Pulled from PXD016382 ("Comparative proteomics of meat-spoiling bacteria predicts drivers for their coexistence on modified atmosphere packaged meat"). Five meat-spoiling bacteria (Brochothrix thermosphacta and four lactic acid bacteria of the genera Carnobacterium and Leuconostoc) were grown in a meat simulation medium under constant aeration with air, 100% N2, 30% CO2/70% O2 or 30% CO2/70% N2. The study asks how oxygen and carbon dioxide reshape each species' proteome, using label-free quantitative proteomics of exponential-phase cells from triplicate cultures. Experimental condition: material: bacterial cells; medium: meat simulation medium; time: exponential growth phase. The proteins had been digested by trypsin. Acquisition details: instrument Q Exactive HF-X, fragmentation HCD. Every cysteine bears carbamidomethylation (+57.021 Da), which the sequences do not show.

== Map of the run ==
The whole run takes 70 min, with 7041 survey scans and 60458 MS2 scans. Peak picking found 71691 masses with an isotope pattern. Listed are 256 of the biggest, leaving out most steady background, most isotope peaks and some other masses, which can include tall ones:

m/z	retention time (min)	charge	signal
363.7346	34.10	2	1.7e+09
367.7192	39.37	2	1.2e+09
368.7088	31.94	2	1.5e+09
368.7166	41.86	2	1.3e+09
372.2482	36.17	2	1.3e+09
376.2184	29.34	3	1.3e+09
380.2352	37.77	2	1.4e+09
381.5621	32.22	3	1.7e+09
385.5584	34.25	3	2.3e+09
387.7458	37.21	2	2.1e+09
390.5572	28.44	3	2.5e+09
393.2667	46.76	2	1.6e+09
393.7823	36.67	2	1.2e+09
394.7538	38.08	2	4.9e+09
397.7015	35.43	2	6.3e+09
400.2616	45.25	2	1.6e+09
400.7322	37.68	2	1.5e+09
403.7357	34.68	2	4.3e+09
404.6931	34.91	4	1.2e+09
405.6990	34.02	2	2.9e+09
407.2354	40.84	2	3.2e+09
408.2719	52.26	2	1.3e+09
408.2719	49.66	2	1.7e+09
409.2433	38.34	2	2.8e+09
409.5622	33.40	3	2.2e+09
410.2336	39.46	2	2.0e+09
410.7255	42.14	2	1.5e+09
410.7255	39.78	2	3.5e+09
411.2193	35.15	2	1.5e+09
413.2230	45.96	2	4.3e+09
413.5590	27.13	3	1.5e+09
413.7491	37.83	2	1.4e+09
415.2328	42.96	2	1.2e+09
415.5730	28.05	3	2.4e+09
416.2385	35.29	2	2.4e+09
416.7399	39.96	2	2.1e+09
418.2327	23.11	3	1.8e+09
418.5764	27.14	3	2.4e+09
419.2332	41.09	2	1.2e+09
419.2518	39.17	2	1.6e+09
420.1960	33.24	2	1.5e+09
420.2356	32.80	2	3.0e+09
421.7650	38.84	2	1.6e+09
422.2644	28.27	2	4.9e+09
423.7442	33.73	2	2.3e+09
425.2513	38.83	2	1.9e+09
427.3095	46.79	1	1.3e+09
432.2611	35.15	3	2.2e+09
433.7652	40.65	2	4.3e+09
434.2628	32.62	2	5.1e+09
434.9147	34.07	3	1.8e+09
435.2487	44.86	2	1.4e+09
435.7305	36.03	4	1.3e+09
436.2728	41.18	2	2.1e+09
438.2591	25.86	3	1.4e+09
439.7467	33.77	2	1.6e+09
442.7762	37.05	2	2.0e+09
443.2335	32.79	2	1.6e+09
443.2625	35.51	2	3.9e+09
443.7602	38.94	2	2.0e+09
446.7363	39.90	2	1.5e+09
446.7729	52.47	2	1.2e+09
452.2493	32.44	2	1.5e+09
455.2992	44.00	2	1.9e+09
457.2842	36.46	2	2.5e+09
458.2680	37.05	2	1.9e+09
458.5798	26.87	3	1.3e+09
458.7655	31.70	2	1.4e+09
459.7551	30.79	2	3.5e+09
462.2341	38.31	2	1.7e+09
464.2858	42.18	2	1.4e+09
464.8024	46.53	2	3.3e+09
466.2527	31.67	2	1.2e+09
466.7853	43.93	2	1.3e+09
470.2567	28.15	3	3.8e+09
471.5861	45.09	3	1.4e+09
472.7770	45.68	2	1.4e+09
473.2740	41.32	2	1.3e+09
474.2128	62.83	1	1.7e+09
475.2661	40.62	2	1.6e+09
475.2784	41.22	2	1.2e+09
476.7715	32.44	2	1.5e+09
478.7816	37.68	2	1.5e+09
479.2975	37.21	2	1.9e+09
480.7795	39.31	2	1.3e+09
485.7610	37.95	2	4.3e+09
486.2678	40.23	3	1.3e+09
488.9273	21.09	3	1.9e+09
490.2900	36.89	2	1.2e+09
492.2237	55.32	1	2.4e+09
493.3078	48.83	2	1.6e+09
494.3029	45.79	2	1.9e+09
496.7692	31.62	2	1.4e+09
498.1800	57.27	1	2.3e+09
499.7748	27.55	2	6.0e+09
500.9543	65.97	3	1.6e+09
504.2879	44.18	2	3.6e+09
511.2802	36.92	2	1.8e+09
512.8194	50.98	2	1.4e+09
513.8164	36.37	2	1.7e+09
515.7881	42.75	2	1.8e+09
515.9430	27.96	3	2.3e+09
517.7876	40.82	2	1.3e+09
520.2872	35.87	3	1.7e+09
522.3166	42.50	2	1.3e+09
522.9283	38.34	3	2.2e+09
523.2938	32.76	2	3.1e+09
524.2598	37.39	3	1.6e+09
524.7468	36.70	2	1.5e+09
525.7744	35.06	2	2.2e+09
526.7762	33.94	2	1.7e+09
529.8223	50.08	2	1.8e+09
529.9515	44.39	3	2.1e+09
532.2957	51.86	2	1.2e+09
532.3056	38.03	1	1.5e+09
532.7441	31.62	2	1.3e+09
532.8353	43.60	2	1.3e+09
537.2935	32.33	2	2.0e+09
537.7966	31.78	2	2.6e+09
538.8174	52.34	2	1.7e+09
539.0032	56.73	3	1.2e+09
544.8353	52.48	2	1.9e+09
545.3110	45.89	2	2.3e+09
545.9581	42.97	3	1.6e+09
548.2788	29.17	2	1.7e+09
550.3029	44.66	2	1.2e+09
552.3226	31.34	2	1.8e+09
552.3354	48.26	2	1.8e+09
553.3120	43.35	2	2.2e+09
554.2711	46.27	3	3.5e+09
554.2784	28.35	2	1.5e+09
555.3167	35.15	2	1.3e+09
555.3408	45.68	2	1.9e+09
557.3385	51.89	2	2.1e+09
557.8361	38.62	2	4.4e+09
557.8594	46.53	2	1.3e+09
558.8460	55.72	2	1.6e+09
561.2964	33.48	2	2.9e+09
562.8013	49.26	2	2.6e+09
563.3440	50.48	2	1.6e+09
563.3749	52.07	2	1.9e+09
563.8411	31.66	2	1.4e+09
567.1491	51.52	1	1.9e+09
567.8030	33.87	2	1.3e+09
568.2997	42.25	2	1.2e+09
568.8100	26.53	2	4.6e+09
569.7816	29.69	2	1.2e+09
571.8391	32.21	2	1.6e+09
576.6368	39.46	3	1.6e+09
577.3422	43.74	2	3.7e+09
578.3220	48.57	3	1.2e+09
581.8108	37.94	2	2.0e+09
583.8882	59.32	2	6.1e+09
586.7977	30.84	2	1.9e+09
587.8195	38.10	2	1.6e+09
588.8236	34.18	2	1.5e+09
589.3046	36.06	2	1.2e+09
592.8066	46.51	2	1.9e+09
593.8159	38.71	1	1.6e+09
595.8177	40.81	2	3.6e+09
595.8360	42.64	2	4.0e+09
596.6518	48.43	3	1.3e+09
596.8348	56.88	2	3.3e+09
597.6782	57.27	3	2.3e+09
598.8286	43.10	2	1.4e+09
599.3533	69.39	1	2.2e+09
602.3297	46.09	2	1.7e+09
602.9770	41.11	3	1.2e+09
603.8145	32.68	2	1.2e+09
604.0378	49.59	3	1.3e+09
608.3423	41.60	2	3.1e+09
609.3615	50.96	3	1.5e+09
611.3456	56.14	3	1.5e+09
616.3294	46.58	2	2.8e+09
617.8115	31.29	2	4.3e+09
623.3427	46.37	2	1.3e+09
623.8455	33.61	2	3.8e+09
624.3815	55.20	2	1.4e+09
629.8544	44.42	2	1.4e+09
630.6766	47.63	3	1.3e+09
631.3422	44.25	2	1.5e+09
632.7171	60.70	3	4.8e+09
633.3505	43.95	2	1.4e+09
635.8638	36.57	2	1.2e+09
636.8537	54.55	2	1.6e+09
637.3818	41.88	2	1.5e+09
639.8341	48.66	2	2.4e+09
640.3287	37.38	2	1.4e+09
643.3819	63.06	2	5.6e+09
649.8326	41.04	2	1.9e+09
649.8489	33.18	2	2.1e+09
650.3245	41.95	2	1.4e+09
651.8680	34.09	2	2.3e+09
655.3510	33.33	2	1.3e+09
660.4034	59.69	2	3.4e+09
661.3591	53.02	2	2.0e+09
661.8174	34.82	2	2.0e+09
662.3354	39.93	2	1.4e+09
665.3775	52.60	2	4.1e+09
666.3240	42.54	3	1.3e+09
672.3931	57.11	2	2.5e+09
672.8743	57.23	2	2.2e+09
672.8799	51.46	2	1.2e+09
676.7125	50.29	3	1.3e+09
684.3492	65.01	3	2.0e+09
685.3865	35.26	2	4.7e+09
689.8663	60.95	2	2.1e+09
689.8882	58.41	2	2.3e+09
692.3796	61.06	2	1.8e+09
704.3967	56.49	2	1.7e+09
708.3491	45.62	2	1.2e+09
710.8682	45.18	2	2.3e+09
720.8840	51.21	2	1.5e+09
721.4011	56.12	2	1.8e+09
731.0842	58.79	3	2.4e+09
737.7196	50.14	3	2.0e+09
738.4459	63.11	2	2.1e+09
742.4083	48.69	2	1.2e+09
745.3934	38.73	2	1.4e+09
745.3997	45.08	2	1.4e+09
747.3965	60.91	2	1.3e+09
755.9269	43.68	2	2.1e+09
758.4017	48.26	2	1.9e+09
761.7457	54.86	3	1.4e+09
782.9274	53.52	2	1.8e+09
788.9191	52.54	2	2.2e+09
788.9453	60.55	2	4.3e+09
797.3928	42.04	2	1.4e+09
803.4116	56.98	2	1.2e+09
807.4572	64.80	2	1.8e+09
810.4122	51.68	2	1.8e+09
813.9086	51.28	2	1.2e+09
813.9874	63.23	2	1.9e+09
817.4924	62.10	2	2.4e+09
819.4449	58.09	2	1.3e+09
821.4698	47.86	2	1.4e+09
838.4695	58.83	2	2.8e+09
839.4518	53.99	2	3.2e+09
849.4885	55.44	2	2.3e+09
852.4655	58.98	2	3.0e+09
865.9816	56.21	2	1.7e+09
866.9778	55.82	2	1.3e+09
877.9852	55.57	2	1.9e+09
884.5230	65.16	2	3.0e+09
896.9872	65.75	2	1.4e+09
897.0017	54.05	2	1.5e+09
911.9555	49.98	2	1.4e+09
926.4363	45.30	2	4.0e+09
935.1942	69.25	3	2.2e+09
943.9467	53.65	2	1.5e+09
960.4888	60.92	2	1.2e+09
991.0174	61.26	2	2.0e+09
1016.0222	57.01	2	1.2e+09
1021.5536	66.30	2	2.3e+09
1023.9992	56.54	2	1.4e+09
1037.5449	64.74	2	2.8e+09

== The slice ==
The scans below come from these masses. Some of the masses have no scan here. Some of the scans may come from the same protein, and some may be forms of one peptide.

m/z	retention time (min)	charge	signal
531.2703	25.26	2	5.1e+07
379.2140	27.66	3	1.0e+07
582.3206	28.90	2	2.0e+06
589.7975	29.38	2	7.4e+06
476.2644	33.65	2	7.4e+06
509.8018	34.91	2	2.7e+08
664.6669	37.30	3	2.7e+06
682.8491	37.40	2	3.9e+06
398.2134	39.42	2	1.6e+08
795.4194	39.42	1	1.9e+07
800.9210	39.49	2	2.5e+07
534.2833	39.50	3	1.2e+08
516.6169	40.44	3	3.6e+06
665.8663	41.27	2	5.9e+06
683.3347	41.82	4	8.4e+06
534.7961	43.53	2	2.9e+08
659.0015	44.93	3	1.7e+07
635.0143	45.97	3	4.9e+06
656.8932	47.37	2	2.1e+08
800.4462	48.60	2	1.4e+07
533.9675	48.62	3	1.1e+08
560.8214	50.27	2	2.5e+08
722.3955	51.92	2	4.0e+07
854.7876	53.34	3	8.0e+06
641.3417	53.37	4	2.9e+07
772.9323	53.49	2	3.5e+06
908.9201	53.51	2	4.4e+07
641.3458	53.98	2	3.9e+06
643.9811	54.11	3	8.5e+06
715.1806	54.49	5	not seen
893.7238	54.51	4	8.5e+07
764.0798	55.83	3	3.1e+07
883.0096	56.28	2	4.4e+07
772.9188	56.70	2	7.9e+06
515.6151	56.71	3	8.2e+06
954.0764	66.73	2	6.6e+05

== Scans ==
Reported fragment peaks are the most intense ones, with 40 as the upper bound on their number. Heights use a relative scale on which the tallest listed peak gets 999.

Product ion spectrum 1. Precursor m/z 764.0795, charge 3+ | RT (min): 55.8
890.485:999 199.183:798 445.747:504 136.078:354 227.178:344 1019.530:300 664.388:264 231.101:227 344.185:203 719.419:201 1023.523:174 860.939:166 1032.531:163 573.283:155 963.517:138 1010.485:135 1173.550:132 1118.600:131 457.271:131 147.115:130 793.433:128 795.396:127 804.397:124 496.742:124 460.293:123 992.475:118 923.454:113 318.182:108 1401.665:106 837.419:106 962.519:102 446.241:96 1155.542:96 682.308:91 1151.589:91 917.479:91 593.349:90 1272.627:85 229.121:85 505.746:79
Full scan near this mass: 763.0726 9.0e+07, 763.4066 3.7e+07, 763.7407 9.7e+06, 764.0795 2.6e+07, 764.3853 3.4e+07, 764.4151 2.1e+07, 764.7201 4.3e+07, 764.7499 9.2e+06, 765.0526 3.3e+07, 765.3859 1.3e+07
Fragment annotation: y1 (147.115); y3 (318.182); y5 (593.349); y7 (837.419); y9 (1023.523); y10 (1151.589); y14++ (804.397); y15++ (860.939); y16++ (917.479); y18++ (1032.531); b2 (227.178); b4 (457.271); y14-H2O++ (795.396); a2 (199.183); int ITE (344.185)
Putative peptide: IITEIIDNNLQSVEDFKNGK
Estimated confidence: almost certain
From: Aspartyl/glutamyl-tRNA(Asn/Gln) amidotransferase subunit B (gatB, A0A1D2LXJ6)
Probable second peptide in the scan: MGDIGHAIQSYVEPEGFSVVR (3+, m/z 764.38): y4 (460.293); y6 (664.388); b7 (682.308); y7 (793.433); y8 (890.485); b9 (923.454); b10 (1010.485); y9 (1019.530); y10 (1118.600); b11 (1173.550); b12 (1272.627); b13 (1401.665)

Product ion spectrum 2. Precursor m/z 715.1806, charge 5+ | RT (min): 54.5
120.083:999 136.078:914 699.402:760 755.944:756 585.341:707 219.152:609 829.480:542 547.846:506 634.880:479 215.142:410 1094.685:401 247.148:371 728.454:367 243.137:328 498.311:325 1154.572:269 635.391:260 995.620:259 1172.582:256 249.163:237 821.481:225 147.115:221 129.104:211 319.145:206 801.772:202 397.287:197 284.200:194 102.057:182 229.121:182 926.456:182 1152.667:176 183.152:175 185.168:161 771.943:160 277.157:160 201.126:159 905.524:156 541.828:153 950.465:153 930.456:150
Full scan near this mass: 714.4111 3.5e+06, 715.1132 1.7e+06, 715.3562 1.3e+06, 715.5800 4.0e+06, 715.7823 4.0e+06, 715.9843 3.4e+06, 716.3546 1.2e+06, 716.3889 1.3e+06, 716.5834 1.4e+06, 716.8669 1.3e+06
Fragment annotation: y6 (728.454); y10 (1094.685); y10++ (547.846); y14++ (771.943); y15++ (821.481); b2 (247.148); y17-H2O++ (905.524); a2 (219.152); imm E (102.057); imm F (120.083); imm Y (136.078)
Putative peptide: VFSSSPAHFGAEPNTNTSVVDLGYPGVLPTLNKR
Estimated confidence: about even
From: Aspartyl/glutamyl-tRNA(Asn/Gln) amidotransferase subunit B (gatB, A0A1D2LXJ6), if the peptide is right

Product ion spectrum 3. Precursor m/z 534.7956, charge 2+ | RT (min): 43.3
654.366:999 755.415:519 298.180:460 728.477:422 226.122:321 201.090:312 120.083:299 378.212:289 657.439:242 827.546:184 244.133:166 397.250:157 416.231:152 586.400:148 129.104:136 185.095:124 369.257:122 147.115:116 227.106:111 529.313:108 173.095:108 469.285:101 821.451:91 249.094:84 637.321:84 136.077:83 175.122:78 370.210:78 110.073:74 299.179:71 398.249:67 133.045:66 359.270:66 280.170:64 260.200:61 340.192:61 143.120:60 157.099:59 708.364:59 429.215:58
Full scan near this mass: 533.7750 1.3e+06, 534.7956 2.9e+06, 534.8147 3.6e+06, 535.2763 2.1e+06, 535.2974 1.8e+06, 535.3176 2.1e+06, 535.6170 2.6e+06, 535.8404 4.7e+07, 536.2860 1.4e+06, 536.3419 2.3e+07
Fragment annotation: y1 (175.122); y4 (416.231); y5 (529.313); y7 (755.415); y7++ (378.212); b2 (201.090); a2 (173.095); int EIP (340.192)
Putative peptide: AEIPELPGSR
Estimated confidence: almost certain
From: Aspartyl/glutamyl-tRNA(Asn/Gln) amidotransferase subunit B (gatB, A0A1D2LXJ6)

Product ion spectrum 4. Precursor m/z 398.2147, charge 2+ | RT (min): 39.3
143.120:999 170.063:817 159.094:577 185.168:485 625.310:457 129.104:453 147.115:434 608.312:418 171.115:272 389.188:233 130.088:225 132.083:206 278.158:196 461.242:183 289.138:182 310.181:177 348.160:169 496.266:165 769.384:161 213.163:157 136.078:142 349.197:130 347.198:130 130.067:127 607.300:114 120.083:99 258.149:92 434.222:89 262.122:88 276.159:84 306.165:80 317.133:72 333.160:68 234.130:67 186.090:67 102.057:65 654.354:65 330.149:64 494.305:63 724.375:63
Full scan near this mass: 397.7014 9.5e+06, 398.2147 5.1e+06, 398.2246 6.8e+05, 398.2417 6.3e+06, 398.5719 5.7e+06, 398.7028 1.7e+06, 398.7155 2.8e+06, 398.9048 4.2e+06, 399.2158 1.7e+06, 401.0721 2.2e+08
Fragment annotation: y1 (147.115); y2 (278.158); y3 (349.197); y4 (496.266); y5 (625.310); y6 (724.375); b2 (171.115); y1-H2O (129.104); y1-NH3 (130.088); y5-H2O (607.300); a2 (143.120); int EFA-H2O (330.149); int EFA (348.160); imm E (102.057); imm F (120.083)
Putative peptide: AVEFAMK
Estimated confidence: almost certain
From: Aspartyl/glutamyl-tRNA(Asn/Gln) amidotransferase subunit B (gatB, A0A1D2LXJ6)

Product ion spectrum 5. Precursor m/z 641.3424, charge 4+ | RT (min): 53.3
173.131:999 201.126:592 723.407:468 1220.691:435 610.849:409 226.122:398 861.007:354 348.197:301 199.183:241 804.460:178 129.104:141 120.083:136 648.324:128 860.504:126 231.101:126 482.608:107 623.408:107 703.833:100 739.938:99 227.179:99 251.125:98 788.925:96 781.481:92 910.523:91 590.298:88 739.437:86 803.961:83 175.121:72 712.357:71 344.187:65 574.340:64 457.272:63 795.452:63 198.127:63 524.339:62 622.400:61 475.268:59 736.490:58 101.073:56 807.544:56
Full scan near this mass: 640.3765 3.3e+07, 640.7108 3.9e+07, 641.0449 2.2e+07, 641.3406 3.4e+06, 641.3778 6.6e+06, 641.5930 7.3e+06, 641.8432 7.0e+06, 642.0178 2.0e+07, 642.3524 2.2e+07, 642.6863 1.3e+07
Against scan 1, this peptide measures about 272.12 Da heavier. The peaks in common include that scan's b2 and b4. Shifted by that mass: scan 1's y3 to 590.298 (y5 here).
Fragment annotation: y1 (175.121); y4 (475.268); y5 (590.298); y11++ (648.324); y12++ (712.357); b2 (227.179); b4 (457.272); a2 (199.183); imm Q (101.073); imm F (120.083)
Putative peptide: IITEIIDNNLQSVEDFKN[+0.9840]GKDR
Estimated confidence: highly likely
From: Aspartyl/glutamyl-tRNA(Asn/Gln) amidotransferase subunit B (gatB, A0A1D2LXJ6)

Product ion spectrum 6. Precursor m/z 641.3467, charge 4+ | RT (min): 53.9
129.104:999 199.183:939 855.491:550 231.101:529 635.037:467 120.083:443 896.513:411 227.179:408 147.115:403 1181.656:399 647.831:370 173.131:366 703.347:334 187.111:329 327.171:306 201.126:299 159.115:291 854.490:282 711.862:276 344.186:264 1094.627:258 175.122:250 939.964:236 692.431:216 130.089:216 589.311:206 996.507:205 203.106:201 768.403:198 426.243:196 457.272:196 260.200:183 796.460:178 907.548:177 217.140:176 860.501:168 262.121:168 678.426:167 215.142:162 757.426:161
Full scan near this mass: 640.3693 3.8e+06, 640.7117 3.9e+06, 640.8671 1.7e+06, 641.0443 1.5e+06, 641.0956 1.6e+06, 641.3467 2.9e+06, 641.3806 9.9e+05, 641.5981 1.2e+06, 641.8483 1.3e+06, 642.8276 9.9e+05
Fragment annotation: y1 (175.122); y5 (589.311); y8+++ (327.171); y11++ (647.831); y12++ (711.862); y13++ (768.403); y16++ (939.964); y17++ (996.507); b2 (227.179); b4 (457.272); y12-NH3++ (703.347); a2 (199.183); int ITE (344.186); imm F (120.083)
Putative peptide: IITEIIDNNLQSVEDFKNGKDR isolated at M+1
Estimated confidence: highly likely
From: Aspartyl/glutamyl-tRNA(Asn/Gln) amidotransferase subunit B (gatB, A0A1D2LXJ6)

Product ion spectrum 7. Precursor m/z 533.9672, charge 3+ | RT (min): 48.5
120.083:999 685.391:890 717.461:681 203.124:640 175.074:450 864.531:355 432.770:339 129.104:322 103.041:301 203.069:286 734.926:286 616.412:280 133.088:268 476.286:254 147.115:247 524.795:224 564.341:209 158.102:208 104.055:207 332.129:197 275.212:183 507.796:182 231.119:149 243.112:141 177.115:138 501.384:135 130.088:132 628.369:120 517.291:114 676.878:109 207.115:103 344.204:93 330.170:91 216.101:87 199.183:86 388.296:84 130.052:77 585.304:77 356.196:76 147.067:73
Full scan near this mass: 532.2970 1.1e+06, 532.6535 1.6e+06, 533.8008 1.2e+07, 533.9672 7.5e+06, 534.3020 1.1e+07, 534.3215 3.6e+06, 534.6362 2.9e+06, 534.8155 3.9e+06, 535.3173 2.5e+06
Fragment annotation: y5++ (344.204); y8++ (507.796); y9++ (564.341); y10++ (628.369); y11++ (685.391); y12++ (734.926); b2 (231.119); y11-NH3++ (676.878); a2 (203.124); int NQI (356.196); imm M (104.055)
Putative peptide: MVNQIIVDELNRR
Estimated confidence: almost certain
From: Aspartyl/glutamyl-tRNA(Asn/Gln) amidotransferase subunit B (gatB, A0A1D2LXJ6)
Probable second peptide in the scan: DSFTDLLKK (2+, m/z 533.80): y1 (147.115); b2 (203.069); y2 (275.212); y3 (388.296); y4 (501.384); y5 (616.412); y6 (717.461); y7 (864.531)

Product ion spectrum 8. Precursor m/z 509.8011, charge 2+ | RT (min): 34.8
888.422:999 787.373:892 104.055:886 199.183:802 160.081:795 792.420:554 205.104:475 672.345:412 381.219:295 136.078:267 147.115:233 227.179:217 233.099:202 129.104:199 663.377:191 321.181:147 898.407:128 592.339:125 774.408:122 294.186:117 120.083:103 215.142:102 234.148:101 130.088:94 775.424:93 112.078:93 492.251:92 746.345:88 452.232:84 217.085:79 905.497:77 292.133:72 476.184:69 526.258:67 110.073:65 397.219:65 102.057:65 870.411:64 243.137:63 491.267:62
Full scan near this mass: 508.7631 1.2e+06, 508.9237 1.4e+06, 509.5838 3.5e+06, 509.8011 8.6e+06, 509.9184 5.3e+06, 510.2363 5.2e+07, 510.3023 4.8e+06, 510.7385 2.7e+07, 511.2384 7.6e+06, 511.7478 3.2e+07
Fragment annotation: y1 (147.115); y2 (234.148); y3 (321.181); y6 (592.339); y7 (663.377); y8 (792.420); b2 (227.179); y1-H2O (129.104); y1-NH3 (130.088); y8-H2O (774.408); a2 (199.183); imm E (102.057)
Putative peptide: LIEAGTISSK
Estimated confidence: almost certain
From: Aspartyl/glutamyl-tRNA(Asn/Gln) amidotransferase subunit B (gatB, A0A1D2LXJ6)
Probable second peptide in the scan: MTDYQSFK (2+, m/z 510.24): b2 (233.099); y2 (294.186); y3 (381.219); y5 (672.345); y6 (787.373); y7 (888.422)

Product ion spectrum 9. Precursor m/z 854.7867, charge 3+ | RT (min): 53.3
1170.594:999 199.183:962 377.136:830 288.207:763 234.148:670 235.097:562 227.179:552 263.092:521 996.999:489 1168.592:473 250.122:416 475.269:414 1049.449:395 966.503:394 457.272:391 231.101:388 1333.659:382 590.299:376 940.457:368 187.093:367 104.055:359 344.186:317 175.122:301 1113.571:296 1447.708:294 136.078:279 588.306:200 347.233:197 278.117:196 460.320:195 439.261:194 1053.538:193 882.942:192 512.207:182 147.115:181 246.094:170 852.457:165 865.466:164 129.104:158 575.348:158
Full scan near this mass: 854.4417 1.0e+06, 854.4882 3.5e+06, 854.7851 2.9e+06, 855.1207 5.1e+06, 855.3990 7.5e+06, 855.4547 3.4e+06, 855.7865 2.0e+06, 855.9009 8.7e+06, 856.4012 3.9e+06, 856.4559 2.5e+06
Same neutral mass as scan 5, in a different charge state and at about the same time. Shared peaks include that scan's b2, b4, y1, y4 and y5.
Fragment annotation: y1 (175.122); y4 (475.269); y5 (590.299); y7 (865.466); y15++ (882.942); y16++ (940.457); y17++ (996.999); y18++ (1053.538); y20++ (1168.592); b2 (227.179); b4 (457.272); b4-H2O (439.261); a2 (199.183); int ITE (344.186)
Putative peptide: IITEIIDNNLQSVEDFKN[+0.9840]GKDR
Estimated confidence: highly likely
From: Aspartyl/glutamyl-tRNA(Asn/Gln) amidotransferase subunit B (gatB, A0A1D2LXJ6)

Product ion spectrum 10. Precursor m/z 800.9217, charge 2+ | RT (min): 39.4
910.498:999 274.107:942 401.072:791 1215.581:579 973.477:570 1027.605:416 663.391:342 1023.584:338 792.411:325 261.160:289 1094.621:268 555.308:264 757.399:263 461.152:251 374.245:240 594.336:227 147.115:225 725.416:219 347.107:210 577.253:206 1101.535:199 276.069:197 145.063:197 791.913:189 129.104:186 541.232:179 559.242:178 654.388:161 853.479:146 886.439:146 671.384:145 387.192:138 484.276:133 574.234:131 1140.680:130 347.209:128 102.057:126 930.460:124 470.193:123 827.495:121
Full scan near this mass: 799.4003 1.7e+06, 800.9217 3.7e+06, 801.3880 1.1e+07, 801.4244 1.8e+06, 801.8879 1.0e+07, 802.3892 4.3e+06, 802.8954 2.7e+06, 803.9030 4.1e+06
Fragment annotation: y1 (147.115); y6 (671.384); y9 (1027.605); y10 (1140.680); y12++ (663.391); b2 (276.069); b3 (347.107); b4 (461.152); b5 (574.234); b8 (930.460); y1-H2O (129.104); y3-NH3 (387.192); y12-H2O++ (654.388); parent-H2O++ (791.913); parent-NH3++ (792.411); imm E (102.057)
Putative peptide: CDANISIRPLGQEK
Estimated confidence: highly likely
From: Aspartyl/glutamyl-tRNA(Asn/Gln) amidotransferase subunit B (gatB, A0A1D2LXJ6)
Probable second peptide in the scan: SGEINQSEYGYLNK (2+, m/z 801.39): b2 (145.063); y2 (261.160); b3 (274.107); y3 (374.245); y5 (594.336); y6 (757.399); y7 (886.439); y8 (973.477); y9 (1101.535); y10 (1215.581)

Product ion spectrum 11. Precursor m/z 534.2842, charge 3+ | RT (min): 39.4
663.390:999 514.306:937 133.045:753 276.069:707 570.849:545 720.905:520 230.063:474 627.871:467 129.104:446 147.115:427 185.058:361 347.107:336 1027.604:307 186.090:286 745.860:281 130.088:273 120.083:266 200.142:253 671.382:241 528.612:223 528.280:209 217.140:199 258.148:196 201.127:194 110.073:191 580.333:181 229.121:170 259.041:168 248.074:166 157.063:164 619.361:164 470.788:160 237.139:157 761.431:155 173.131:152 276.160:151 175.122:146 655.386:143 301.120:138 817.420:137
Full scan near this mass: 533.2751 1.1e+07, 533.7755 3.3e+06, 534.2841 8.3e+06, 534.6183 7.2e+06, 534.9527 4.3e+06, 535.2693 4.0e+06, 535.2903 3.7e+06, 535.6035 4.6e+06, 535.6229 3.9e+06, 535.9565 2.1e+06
Same neutral mass as scan 10, in a different charge state and at about the same time. Recurring here: that scan's b2, b3, y1, y6, y9 and y12++.
Fragment annotation: y1 (147.115); y2 (276.160); y6 (671.382); y8++ (470.788); y9 (1027.604); y9++ (514.306); y10++ (570.849); y11++ (627.871); y12++ (663.390); y13++ (720.905); b2 (276.069); b3 (347.107); y1-H2O (129.104); y1-NH3 (130.088); y2-H2O (258.148); y11-NH3++ (619.361); a1 (133.045); a2 (248.074); parent-H2O+++ (528.280); parent-NH3+++ (528.612); int IS-CO (173.131); int AN (186.090); int IS (201.127); int DAN (301.120)
Putative peptide: CDANISIRPLGQEK
Estimated confidence: almost certain
From: Aspartyl/glutamyl-tRNA(Asn/Gln) amidotransferase subunit B (gatB, A0A1D2LXJ6)

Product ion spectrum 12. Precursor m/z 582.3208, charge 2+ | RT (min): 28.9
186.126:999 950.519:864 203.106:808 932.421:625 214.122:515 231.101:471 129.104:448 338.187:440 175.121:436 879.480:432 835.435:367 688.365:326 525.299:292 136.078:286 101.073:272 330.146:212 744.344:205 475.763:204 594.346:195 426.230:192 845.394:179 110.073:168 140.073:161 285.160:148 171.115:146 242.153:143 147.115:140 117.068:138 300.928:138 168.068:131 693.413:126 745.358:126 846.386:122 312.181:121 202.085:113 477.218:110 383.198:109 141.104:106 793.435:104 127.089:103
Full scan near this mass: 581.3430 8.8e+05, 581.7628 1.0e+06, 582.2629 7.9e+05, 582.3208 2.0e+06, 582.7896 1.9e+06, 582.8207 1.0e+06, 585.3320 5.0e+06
Fragment annotation: y1 (175.121); y5 (594.346); y6 (693.413); y8 (879.480); y9 (950.519); y9++ (475.763); y10++ (525.299); b2 (214.122); b3 (285.160); a2 (186.126); int VA (171.115); imm Y (136.078)
Putative peptide: NVAGEVYGAKR
Estimated confidence: almost certain
From: ribonuclease H (CNY62_00415, A0A1D2LYM6)

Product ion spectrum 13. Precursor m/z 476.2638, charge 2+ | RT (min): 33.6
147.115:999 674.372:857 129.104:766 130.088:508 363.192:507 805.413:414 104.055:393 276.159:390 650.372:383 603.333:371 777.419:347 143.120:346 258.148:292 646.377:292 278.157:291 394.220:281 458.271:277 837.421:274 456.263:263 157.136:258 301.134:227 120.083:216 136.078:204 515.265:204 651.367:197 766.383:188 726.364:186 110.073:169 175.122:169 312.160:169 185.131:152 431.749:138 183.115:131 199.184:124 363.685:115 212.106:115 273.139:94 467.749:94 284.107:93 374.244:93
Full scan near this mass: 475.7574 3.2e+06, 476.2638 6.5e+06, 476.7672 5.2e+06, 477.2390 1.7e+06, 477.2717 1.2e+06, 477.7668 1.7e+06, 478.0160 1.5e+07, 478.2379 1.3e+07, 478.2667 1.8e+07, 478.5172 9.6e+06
Fragment annotation: y1 (147.115); y2 (278.157); b4 (456.263); b5 (603.333); b6 (674.372); b7 (805.413); y1-H2O (129.104); y1-NH3 (130.088); a6 (646.377); a7 (777.419); parent-NH3++ (467.749); imm M (104.055); imm F (120.083)
Putative peptide: RAVEFAMK
Estimated confidence: almost certain
From: Aspartyl/glutamyl-tRNA(Asn/Gln) amidotransferase subunit B (gatB, A0A1D2LXJ6)

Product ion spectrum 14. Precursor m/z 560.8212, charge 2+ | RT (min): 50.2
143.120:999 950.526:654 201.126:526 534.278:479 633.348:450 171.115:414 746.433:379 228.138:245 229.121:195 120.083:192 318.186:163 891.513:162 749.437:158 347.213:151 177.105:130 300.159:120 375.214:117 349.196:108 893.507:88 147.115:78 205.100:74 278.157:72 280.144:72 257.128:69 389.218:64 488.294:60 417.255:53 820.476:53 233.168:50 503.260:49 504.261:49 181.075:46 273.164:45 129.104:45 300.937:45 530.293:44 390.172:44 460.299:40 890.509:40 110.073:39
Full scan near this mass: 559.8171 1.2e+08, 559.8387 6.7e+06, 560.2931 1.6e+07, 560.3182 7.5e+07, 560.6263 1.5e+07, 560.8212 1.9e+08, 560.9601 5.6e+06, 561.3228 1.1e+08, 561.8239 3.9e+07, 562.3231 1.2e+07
Fragment annotation: y1 (147.115); y2 (278.157); y3 (349.196); y5 (534.278); y6 (633.348); y7 (746.433); y8 (893.507); y9 (950.526); b2 (171.115); b3 (228.138); b5 (488.294); y1-H2O (129.104); a2 (143.120); a5 (460.299); int GF-CO (177.105); int GF (205.100); int GQA (257.128); int GFL (318.186); int VGFL (417.255); imm F (120.083)
Putative peptide: AVGFLVGQAMK
Estimated confidence: almost certain
From: Aspartyl/glutamyl-tRNA(Asn/Gln) amidotransferase subunit B (gatB, A0A1D2LXJ6)

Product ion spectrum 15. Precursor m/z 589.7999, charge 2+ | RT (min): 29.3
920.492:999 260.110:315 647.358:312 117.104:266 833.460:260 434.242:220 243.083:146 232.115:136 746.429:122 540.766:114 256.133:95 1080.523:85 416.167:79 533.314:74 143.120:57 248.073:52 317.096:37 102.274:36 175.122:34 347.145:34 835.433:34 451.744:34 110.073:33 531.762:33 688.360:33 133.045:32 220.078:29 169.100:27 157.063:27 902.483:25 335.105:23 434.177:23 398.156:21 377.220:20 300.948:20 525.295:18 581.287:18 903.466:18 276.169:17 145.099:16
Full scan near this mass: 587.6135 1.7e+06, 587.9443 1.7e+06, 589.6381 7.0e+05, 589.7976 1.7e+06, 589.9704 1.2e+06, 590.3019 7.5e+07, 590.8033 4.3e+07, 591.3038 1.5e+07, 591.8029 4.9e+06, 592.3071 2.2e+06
Fragment annotation: none made
Putative peptide: unassigned

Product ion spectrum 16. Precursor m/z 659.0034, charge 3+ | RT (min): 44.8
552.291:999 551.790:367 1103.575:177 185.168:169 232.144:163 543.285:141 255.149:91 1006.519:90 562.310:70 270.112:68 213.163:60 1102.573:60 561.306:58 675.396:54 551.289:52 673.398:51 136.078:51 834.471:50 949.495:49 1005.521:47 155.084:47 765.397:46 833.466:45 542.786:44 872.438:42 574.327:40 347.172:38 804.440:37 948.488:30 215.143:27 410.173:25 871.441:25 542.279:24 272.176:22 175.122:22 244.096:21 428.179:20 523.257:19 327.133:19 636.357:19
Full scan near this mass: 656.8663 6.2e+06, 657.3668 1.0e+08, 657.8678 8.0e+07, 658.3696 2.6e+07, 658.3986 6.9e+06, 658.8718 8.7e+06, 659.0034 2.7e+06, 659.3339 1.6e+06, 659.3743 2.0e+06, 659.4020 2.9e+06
Fragment annotation: y5 (574.327); y6 (673.398); y7 (804.440); b7 (636.357); b8 (765.397); imm Y (136.078)
Putative peptide: VAAHTGVEYNEMVDQIAK
Estimated confidence: highly likely
From: ribonuclease H (CNY62_00415, A0A1D2LYM6)

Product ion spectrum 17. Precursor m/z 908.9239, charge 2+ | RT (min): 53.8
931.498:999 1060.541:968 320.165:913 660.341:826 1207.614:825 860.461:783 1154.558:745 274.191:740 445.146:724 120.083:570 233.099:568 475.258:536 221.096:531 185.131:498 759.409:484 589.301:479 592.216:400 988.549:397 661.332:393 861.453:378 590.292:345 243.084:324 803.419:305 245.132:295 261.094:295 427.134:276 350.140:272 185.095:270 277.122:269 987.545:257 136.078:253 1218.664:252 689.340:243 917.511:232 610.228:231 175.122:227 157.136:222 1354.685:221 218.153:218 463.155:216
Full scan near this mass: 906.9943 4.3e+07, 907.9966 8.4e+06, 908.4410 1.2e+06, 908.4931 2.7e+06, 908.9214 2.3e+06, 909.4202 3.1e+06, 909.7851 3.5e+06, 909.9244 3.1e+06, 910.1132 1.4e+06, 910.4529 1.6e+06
Fragment annotation: y2 (218.153); y5 (475.258); y6 (589.301); y7 (660.341); y8 (759.409); y9 (860.461); y10 (931.498); y11 (1060.541); y12 (1207.614); y13 (1354.685); b2 (261.094); b4 (463.155); b5 (610.228); b2-H2O (243.084); b4-H2O (445.146); b5-H2O (592.216); a2 (233.099); int FE (277.122); int SDF (350.140); imm F (120.083)
Putative peptide: EMSDFFEATVANGAEAK
Estimated confidence: almost certain
From: Aspartyl/glutamyl-tRNA(Asn/Gln) amidotransferase subunit B (gatB, A0A1D2LXJ6)

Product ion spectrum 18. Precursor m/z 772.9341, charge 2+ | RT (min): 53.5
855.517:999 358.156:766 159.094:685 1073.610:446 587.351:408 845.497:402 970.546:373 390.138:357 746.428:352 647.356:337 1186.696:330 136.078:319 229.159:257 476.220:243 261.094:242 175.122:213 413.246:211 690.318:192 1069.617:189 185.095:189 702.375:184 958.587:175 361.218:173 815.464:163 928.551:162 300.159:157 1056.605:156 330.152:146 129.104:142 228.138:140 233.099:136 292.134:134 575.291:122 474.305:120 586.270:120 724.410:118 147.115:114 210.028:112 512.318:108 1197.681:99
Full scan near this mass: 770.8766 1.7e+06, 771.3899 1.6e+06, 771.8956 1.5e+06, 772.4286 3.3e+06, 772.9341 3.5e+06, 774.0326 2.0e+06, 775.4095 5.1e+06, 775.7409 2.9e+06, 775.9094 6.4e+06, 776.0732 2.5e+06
Fragment annotation: y1 (175.122); y6 (647.356); y7 (746.428); y8 (845.497); y9 (958.587); y10 (1073.610); y11 (1186.696); b3 (358.156); b5 (586.270); imm W (159.094)
Putative peptide: NGWIDIVVGGETKR isolated at M+1
Estimated confidence: highly likely
From: Aspartyl/glutamyl-tRNA(Asn/Gln) amidotransferase subunit B (gatB, A0A1D2LXJ6)

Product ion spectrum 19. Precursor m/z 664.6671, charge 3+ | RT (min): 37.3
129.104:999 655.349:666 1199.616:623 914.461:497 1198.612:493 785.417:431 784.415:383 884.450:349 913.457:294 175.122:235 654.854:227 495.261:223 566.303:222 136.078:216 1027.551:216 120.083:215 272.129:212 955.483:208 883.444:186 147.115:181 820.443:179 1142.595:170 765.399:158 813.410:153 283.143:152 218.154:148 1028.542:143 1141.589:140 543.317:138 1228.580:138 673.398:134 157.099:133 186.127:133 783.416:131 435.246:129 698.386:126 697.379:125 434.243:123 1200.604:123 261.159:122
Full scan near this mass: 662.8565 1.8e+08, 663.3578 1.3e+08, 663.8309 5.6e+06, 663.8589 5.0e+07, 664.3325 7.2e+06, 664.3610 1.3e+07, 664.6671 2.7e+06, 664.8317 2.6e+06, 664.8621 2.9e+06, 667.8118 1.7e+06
Fragment annotation: y1 (147.115); y2 (218.154); y6 (673.398); b8 (765.399); imm Y (136.078)
Putative peptide: VAAHTGVEYNEM[+15.9949]VDQIAK isolated at M+1
Estimated confidence: about even
From: ribonuclease H (CNY62_00415, A0A1D2LYM6), if the peptide is right

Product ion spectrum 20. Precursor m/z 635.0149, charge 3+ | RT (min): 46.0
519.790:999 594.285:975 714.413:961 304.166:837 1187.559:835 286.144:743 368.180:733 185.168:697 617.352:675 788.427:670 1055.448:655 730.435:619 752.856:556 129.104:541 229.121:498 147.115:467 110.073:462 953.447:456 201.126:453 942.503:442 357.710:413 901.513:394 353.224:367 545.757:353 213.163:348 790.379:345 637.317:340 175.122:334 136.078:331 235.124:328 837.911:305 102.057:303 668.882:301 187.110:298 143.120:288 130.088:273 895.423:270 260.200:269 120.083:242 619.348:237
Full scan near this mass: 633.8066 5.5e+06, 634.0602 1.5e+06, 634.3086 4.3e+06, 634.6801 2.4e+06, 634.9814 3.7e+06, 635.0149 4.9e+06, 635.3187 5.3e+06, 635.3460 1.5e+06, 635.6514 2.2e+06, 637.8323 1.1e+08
Fragment annotation: y1 (147.115); y6 (714.413); y6++ (357.710); y9 (942.503); b5 (617.352); b6 (730.435); y1-H2O (129.104); y1-NH3 (130.088); imm E (102.057); imm F (120.083)
Putative peptide: VFRDVITEGGNPEEIVK isolated at M+1
Estimated confidence: highly likely
From: Aspartyl/glutamyl-tRNA(Asn/Gln) amidotransferase subunit B (gatB, A0A1D2LXJ6)

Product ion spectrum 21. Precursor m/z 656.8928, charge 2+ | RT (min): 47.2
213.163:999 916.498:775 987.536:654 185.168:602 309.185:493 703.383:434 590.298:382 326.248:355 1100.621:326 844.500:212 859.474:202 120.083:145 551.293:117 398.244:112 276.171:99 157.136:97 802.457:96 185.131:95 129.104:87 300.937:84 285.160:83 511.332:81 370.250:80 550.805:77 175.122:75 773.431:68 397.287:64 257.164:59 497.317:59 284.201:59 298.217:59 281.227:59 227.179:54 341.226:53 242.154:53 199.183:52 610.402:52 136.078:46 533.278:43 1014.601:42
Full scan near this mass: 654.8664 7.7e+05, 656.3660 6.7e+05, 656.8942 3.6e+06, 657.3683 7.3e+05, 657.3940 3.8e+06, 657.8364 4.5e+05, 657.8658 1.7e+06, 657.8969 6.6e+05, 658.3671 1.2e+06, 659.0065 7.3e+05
Fragment annotation: y1 (175.122); y2 (276.171); y4 (533.278); y5 (590.298); y6 (703.383); y7 (802.457); y8 (859.474); y9 (916.498); y10 (987.536); y11 (1100.621); b2 (213.163); b3 (326.248); b4 (397.287); b6 (511.332); b7 (610.402); a2 (185.168); int LA-CO (157.136); int LA (185.131); int LL-CO (199.183); int LL (227.179); int LAG (242.154); int AGGV (285.160); int LLA (298.217); int VIGQ (398.244)
Putative peptide: VLLAGGVIGQETR
Estimated confidence: almost certain
From: Aspartyl/glutamyl-tRNA(Asn/Gln) amidotransferase subunit B (gatB, A0A1D2LXJ6)

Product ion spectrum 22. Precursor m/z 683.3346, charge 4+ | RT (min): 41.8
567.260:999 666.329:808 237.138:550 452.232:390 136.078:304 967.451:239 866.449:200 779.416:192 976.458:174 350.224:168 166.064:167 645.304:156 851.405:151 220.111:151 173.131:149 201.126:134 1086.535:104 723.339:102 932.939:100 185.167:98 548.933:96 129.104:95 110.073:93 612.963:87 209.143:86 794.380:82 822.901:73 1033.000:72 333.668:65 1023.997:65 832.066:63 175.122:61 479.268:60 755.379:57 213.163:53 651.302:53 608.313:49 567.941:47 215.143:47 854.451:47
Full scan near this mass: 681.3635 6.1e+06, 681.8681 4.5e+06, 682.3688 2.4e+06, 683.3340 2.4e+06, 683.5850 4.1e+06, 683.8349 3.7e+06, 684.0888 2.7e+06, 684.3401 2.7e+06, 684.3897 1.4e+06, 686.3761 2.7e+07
Fragment annotation: y1 (175.122); y3 (452.232); y4 (567.260); y5 (666.329); y5++ (333.668); y6 (779.416); y7 (866.449); y9 (1086.535); y22+++ (832.066); b2 (237.138); b3 (350.224); b4 (479.268); b5 (608.313); b6 (723.339); b7 (794.380); b8 (851.405); b15++ (822.901); b15+++ (548.933); b16+++ (567.941); b17++ (932.939); b18++ (976.458); b18+++ (651.302); b19++ (1033.000); b18-H2O++ (967.451); b19-H2O++ (1023.997); a2 (209.143); int SL-CO (173.131); int LV-CO (185.167); int SL (201.126); int LV (213.163); imm H (110.073); imm Y (136.078)
Putative peptide: VHLEEDAGKLNHEGN[+0.9840]GYSLVDYNR
Estimated confidence: more likely than not
Not ruled out: VHLEEDAGKLN[+0.9840]HEGNGYSLVDYNR [less likely]
From: Aspartyl/glutamyl-tRNA(Asn/Gln) amidotransferase subunit B (gatB, A0A1D2LXJ6)

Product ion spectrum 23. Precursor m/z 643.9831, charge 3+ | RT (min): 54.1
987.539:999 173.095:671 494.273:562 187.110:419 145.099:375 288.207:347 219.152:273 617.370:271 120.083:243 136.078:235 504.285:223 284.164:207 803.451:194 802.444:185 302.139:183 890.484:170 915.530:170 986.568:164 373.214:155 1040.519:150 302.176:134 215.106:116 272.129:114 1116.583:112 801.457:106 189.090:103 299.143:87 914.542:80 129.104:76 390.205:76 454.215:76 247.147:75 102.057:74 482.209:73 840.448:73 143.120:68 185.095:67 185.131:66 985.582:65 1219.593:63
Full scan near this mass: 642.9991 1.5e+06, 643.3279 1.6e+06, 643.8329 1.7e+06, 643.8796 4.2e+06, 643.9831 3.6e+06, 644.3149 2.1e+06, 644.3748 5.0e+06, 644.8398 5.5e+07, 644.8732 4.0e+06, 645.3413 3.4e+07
Fragment annotation: y7 (840.448); y10 (1219.593); b2 (215.106); b3 (272.129); a2 (187.110); imm Y (136.078)
Putative peptide: DVGIYYDYTGIEHWAK
Estimated confidence: highly likely
From: ribonuclease H (CNY62_00415, A0A1D2LYM6)

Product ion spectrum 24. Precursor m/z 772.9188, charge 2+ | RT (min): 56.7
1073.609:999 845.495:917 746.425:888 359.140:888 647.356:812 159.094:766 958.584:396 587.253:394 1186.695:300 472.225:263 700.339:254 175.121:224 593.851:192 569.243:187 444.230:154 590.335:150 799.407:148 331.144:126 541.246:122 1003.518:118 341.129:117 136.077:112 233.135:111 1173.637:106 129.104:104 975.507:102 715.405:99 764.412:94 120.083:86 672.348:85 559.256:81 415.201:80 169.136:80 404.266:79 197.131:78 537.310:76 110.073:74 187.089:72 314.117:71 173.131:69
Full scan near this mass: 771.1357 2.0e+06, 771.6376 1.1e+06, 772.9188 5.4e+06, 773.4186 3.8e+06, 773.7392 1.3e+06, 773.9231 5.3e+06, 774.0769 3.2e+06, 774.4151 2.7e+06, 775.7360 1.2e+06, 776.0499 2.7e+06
Fragment annotation: y1 (175.121); y3 (404.266); y5 (590.335); y6 (647.356); y7 (746.425); y8 (845.495); y9 (958.584); y10 (1073.609); y10++ (537.310); y11 (1186.695); y11++ (593.851); y13++ (715.405); b3 (359.140); b4 (472.225); b5 (587.253); b6 (700.339); b7 (799.407); b3-H2O (341.129); b5-H2O (569.243); a3 (331.144); a4 (444.230); a5 (559.256); a6 (672.348); int WID (415.201); imm W (159.094)
Putative peptide: N[+0.9840]GWIDIVVGGETKR
Estimated confidence: almost certain
From: Aspartyl/glutamyl-tRNA(Asn/Gln) amidotransferase subunit B (gatB, A0A1D2LXJ6)

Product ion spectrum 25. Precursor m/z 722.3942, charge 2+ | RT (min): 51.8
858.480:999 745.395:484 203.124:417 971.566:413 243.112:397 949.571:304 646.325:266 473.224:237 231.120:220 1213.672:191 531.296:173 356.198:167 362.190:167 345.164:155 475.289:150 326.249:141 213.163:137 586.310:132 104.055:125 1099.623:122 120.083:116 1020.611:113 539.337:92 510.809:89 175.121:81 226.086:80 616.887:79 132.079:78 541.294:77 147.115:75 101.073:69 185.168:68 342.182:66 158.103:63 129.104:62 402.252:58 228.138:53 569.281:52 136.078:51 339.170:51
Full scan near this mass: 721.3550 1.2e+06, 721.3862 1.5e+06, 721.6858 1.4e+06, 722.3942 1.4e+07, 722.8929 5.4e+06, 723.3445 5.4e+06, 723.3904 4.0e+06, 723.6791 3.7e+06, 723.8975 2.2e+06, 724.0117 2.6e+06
Fragment annotation: y1 (175.121); y3 (402.252); y4 (531.296); y5 (646.325); y6 (745.395); y7 (858.480); y8 (971.566); y9 (1099.623); y10 (1213.672); b2 (231.120); b3 (345.164); b4 (473.224); b5 (586.310); b5-NH3 (569.281); a2 (203.124); int IV-CO (185.168); int IV (213.163); int LN (228.138); int NQ (243.112); int IIV (326.249); int VNQ (342.182); int NQI (356.198); imm Q (101.073); imm M (104.055)
Putative peptide: MVNQIIVDELNR
Estimated confidence: almost certain
From: Aspartyl/glutamyl-tRNA(Asn/Gln) amidotransferase subunit B (gatB, A0A1D2LXJ6)

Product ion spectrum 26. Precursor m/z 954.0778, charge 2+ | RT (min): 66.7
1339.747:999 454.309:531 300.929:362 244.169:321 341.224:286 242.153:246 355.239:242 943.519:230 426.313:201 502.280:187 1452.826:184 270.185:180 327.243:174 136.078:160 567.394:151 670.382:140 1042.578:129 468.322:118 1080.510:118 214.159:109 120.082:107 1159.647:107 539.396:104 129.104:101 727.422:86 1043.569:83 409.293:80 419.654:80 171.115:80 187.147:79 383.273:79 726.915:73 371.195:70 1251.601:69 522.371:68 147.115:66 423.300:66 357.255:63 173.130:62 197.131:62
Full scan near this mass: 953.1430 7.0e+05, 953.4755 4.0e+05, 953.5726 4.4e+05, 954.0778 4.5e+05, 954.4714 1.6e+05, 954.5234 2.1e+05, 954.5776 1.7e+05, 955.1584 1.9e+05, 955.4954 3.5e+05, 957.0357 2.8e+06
Fragment annotation: y5 (502.280); y10 (1043.569); y14++ (727.422); b3 (242.153); b4 (355.239); b5 (454.309); b6 (567.394); a3 (214.159); a4 (327.243); a5 (426.313); a6 (539.396); int GLV (270.185); int IGLV (383.273); int LVLP (423.300)
Putative peptide: AIGLVLPSLQGKLDGAAQR
Estimated confidence: highly likely
From: Glyceraldehyde-3-phosphate dehydrogenase (gap, A0A2R7ZY66, Carnobacterium divergens)

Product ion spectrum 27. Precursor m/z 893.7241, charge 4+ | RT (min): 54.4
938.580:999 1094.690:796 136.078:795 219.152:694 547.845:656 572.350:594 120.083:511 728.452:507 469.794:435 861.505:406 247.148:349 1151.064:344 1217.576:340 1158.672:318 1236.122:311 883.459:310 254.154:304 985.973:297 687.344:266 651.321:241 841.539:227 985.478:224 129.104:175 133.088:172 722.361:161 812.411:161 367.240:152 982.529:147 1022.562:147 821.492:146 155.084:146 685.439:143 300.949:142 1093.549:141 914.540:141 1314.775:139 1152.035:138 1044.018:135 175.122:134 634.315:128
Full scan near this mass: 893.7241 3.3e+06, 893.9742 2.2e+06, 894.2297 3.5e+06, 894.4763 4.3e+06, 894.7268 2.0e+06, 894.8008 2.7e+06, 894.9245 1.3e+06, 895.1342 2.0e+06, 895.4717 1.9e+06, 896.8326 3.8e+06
Fragment annotation: y1 (175.122); y6 (728.452); y7 (841.539); y10 (1094.690); y10++ (547.845); y12 (1314.775); y17++ (914.540); b2 (247.148); b12 (1217.576); a2 (219.152); int PG (155.084); int PGV (254.154); int PGVL (367.240); imm F (120.083); imm Y (136.078)
Putative peptide: VFSSSPAHFGAEPNTNTSVVDLGYPGVLPTLNKR
Estimated confidence: about even
From: Aspartyl/glutamyl-tRNA(Asn/Gln) amidotransferase subunit B (gatB, A0A1D2LXJ6), if the peptide is right

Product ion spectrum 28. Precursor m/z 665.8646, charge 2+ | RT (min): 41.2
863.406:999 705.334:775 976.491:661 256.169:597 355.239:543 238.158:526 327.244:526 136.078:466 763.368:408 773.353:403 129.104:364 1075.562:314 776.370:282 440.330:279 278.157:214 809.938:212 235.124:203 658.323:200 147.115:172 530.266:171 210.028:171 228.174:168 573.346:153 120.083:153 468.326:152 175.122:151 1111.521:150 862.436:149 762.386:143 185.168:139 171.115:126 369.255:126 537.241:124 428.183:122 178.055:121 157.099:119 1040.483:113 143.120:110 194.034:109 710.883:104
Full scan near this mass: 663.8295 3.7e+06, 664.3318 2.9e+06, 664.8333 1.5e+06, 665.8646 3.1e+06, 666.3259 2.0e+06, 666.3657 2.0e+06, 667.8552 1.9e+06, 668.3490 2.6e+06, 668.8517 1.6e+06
Fragment annotation: y1 (147.115); y2 (278.157); y5 (537.241); y7 (705.334); y8 (776.370); y9 (863.406); y10 (976.491); y11 (1075.562); y1-H2O (129.104); int PASGD (428.183)
Putative peptide: RVVISAPASGDMK
Estimated confidence: highly likely
From: Glyceraldehyde-3-phosphate dehydrogenase (gap, A0A2R7ZY66, Carnobacterium divergens)
Probable second peptide in the scan: KGFAEASAYDAIDGAPEER (3+, m/z 666.32): y1 (175.122); y4 (530.266); y6 (658.323); b8 (762.386); y7 (773.353); b10 (1040.483); b11 (1111.521)

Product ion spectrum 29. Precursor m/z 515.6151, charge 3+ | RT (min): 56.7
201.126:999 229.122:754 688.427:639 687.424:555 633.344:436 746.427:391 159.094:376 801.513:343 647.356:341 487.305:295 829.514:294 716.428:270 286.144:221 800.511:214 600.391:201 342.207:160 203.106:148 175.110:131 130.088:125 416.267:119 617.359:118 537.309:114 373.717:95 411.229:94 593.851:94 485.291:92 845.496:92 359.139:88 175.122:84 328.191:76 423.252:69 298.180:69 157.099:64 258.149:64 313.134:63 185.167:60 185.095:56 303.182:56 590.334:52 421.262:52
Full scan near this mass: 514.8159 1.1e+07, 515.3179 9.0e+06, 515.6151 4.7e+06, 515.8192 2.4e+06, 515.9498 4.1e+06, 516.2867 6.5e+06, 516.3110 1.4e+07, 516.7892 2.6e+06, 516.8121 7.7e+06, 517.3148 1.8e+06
The same neutral mass as scan 24, at another charge and at about the same time. Shared peaks include scan 24's b3, y1, y5, y6, y7, y8, y10++ and y11++.
Fragment annotation: y1 (175.122); y5 (590.334); y6 (647.356); y7 (746.427); y7++ (373.717); y8 (845.496); y8++ (423.252); y10++ (537.309); y11++ (593.851); b3 (359.139); int DIV (328.191); int IDI (342.207); imm W (159.094)
Putative peptide: N[+0.9840]GWIDIVVGGETKR
Estimated confidence: highly likely
From: Aspartyl/glutamyl-tRNA(Asn/Gln) amidotransferase subunit B (gatB, A0A1D2LXJ6)

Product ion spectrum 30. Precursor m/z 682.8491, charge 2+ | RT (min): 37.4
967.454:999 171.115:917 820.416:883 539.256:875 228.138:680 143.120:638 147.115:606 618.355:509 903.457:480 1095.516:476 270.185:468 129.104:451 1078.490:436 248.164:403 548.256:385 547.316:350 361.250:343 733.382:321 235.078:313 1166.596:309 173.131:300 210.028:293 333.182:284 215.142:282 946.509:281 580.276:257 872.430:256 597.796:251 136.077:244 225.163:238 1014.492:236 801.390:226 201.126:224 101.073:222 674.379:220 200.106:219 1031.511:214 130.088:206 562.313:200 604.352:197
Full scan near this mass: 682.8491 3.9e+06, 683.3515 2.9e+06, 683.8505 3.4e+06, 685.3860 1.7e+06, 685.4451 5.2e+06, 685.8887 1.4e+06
Fragment annotation: y1 (147.115); y2 (248.164); y3 (361.250); y5 (547.316); y6 (618.355); y7 (733.382); y8 (820.416); y9 (967.454); y10 (1095.516); y10++ (548.256); y11++ (597.796); b2 (171.115); b3 (270.185); y1-H2O (129.104); y1-NH3 (130.088); y9-CH4SO (903.457); y10-CH4SO (1031.511); y10-NH3 (1078.490); y10-H2O++ (539.256); a2 (143.120); int LT (215.142); int VQ (228.138); int M[+15.9949]S (235.078); imm Q (101.073)
Putative peptide: GLVQM[+15.9949]SDAGELTK
Estimated confidence: almost certain
From: Aspartyl/glutamyl-tRNA(Asn/Gln) amidotransferase subunit B (gatB, A0A1D2LXJ6)

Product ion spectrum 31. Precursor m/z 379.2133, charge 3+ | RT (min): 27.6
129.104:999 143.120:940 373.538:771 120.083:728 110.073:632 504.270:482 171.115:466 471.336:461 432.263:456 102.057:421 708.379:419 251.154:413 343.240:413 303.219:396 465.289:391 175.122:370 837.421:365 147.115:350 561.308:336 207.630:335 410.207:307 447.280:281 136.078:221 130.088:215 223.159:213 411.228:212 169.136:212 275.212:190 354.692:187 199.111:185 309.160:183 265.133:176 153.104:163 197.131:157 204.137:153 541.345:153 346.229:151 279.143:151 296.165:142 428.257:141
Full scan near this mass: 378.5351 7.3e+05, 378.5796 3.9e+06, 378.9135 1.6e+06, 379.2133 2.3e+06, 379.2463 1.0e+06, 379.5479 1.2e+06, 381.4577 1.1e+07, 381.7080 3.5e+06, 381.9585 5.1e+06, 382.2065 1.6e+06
Fragment annotation: y1 (175.122); y2 (303.219); y3 (432.263); y4 (561.308); y5 (708.379); y5++ (354.692); y6 (837.421); y8++ (504.270); b4 (428.257); y3-H2O++ (207.630); y6-H2O++ (410.207); b4-NH3 (411.228); parent-NH3+++ (373.538); imm E (102.057); imm F (120.083)
Putative peptide: KGIEFEEKR
Estimated confidence: almost certain
From: Aspartyl/glutamyl-tRNA(Asn/Gln) amidotransferase subunit B (gatB, A0A1D2LXJ6)

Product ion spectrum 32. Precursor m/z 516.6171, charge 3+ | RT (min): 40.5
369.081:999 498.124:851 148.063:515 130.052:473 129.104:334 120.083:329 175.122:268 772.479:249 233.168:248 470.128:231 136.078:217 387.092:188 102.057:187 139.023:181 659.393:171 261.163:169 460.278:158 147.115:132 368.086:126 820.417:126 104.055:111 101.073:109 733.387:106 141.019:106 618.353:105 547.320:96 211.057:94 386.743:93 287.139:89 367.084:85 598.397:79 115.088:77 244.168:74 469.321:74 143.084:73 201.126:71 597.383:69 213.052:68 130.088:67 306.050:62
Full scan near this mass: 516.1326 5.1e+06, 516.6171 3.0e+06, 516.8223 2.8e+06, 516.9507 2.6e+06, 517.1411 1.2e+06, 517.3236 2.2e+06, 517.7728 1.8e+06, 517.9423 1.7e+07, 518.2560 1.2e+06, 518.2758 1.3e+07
Against scan 30, the neutral mass is about 183.15 Da heavier. The peaks in common include scan 30's y1, y5, y6, y7 and y8.
Fragment annotation: y1 (147.115); y5 (547.320); y6 (618.353); y7 (733.387); y8 (820.417); b5 (469.321); b6 (597.383); y1-H2O (129.104); y1-NH3 (130.088); b3-H2O++ (120.083); imm Q (101.073); imm E (102.057); imm M (104.055)
Putative peptide: AKGLVQMSDAGELTK
Estimated confidence: highly likely
From: Aspartyl/glutamyl-tRNA(Asn/Gln) amidotransferase subunit B (gatB, A0A1D2LXJ6)

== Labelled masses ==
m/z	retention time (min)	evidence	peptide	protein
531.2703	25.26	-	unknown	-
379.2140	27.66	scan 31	KGIEFEEKR	gatB
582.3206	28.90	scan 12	NVAGEVYGAKR	ribonuclease H (A0A1D2LYM6)
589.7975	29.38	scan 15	unknown	-
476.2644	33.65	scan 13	RAVEFAMK	gatB
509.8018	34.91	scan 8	LIEAGTISSK	gatB
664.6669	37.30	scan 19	VAAHTGVEYNEM[+15.9949]VDQIAK isolated at M+1 (uncertain)	ribonuclease H (A0A1D2LYM6), if the peptide is right
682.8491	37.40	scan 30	GLVQM[+15.9949]SDAGELTK	gatB
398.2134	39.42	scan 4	AVEFAMK	gatB
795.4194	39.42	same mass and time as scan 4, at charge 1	AVEFAMK	gatB
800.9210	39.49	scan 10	CDANISIRPLGQEK	gatB
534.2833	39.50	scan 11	CDANISIRPLGQEK	gatB
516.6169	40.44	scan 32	AKGLVQMSDAGELTK	gatB
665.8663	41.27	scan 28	RVVISAPASGDMK	gap
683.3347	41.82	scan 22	VHLEEDAGKLNHEGN[+0.9840]GYSLVDYNR (site uncertain)	gatB
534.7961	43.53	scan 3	AEIPELPGSR	gatB
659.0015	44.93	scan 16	VAAHTGVEYNEMVDQIAK	ribonuclease H (A0A1D2LYM6)
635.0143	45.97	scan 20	VFRDVITEGGNPEEIVK isolated at M+1	gatB
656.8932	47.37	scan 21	VLLAGGVIGQETR	gatB
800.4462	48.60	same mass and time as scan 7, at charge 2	MVNQIIVDELNRR	gatB
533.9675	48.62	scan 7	MVNQIIVDELNRR	gatB
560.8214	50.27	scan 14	AVGFLVGQAMK	gatB
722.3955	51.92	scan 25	MVNQIIVDELNR	gatB
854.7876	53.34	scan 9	IITEIIDNNLQSVEDFKN[+0.9840]GKDR	gatB
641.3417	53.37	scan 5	IITEIIDNNLQSVEDFKN[+0.9840]GKDR	gatB
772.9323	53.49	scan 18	NGWIDIVVGGETKR isolated at M+1	gatB
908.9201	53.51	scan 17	EMSDFFEATVANGAEAK	gatB
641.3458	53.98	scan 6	IITEIIDNNLQSVEDFKNGKDR isolated at M+1	gatB
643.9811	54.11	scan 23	DVGIYYDYTGIEHWAK	ribonuclease H (A0A1D2LYM6)
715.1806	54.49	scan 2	VFSSSPAHFGAEPNTNTSVVDLGYPGVLPTLNKR (uncertain)	gatB, if the peptide is right
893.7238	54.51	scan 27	VFSSSPAHFGAEPNTNTSVVDLGYPGVLPTLNKR (uncertain)	gatB, if the peptide is right
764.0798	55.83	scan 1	IITEIIDNNLQSVEDFKNGK	gatB
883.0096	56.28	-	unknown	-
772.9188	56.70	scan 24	N[+0.9840]GWIDIVVGGETKR	gatB
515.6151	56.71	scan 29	N[+0.9840]GWIDIVVGGETKR	gatB
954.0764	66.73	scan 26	AIGLVLPSLQGKLDGAAQR	gap

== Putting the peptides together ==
- Scans 1, 3, 4, 5, 6, 7, 8, 9, 10, 11, 13, 14, 17, 18, 20, 21, 22, 24, 25, 29, 30, 31 and 32: 18 peptides of Aspartyl/glutamyl-tRNA(Asn/Gln) amidotransferase subunit B (gatB, A0A1D2LXJ6). These scans cover residues 54-61, 102-115, 121-144, 192-205, 223-231, 235-247, 291-300, 323-339, 376-385, 390-454 and 464-476 of its 476 residues. Scans 2 and 27 may belong here too.
- Scans 12, 16 and 23: 3 peptides of ribonuclease H (CNY62_00415, A0A1D2LYM6). These scans cover residues 112-122, 133-148 and 178-195 of its 200 residues. Scan 19 may belong here too.
- Scans 26 and 28: 2 peptides of Glyceraldehyde-3-phosphate dehydrogenase (gap, A0A2R7ZY66, Carnobacterium divergens). These scans cover residues 116-128 and 216-234 of its 334 residues.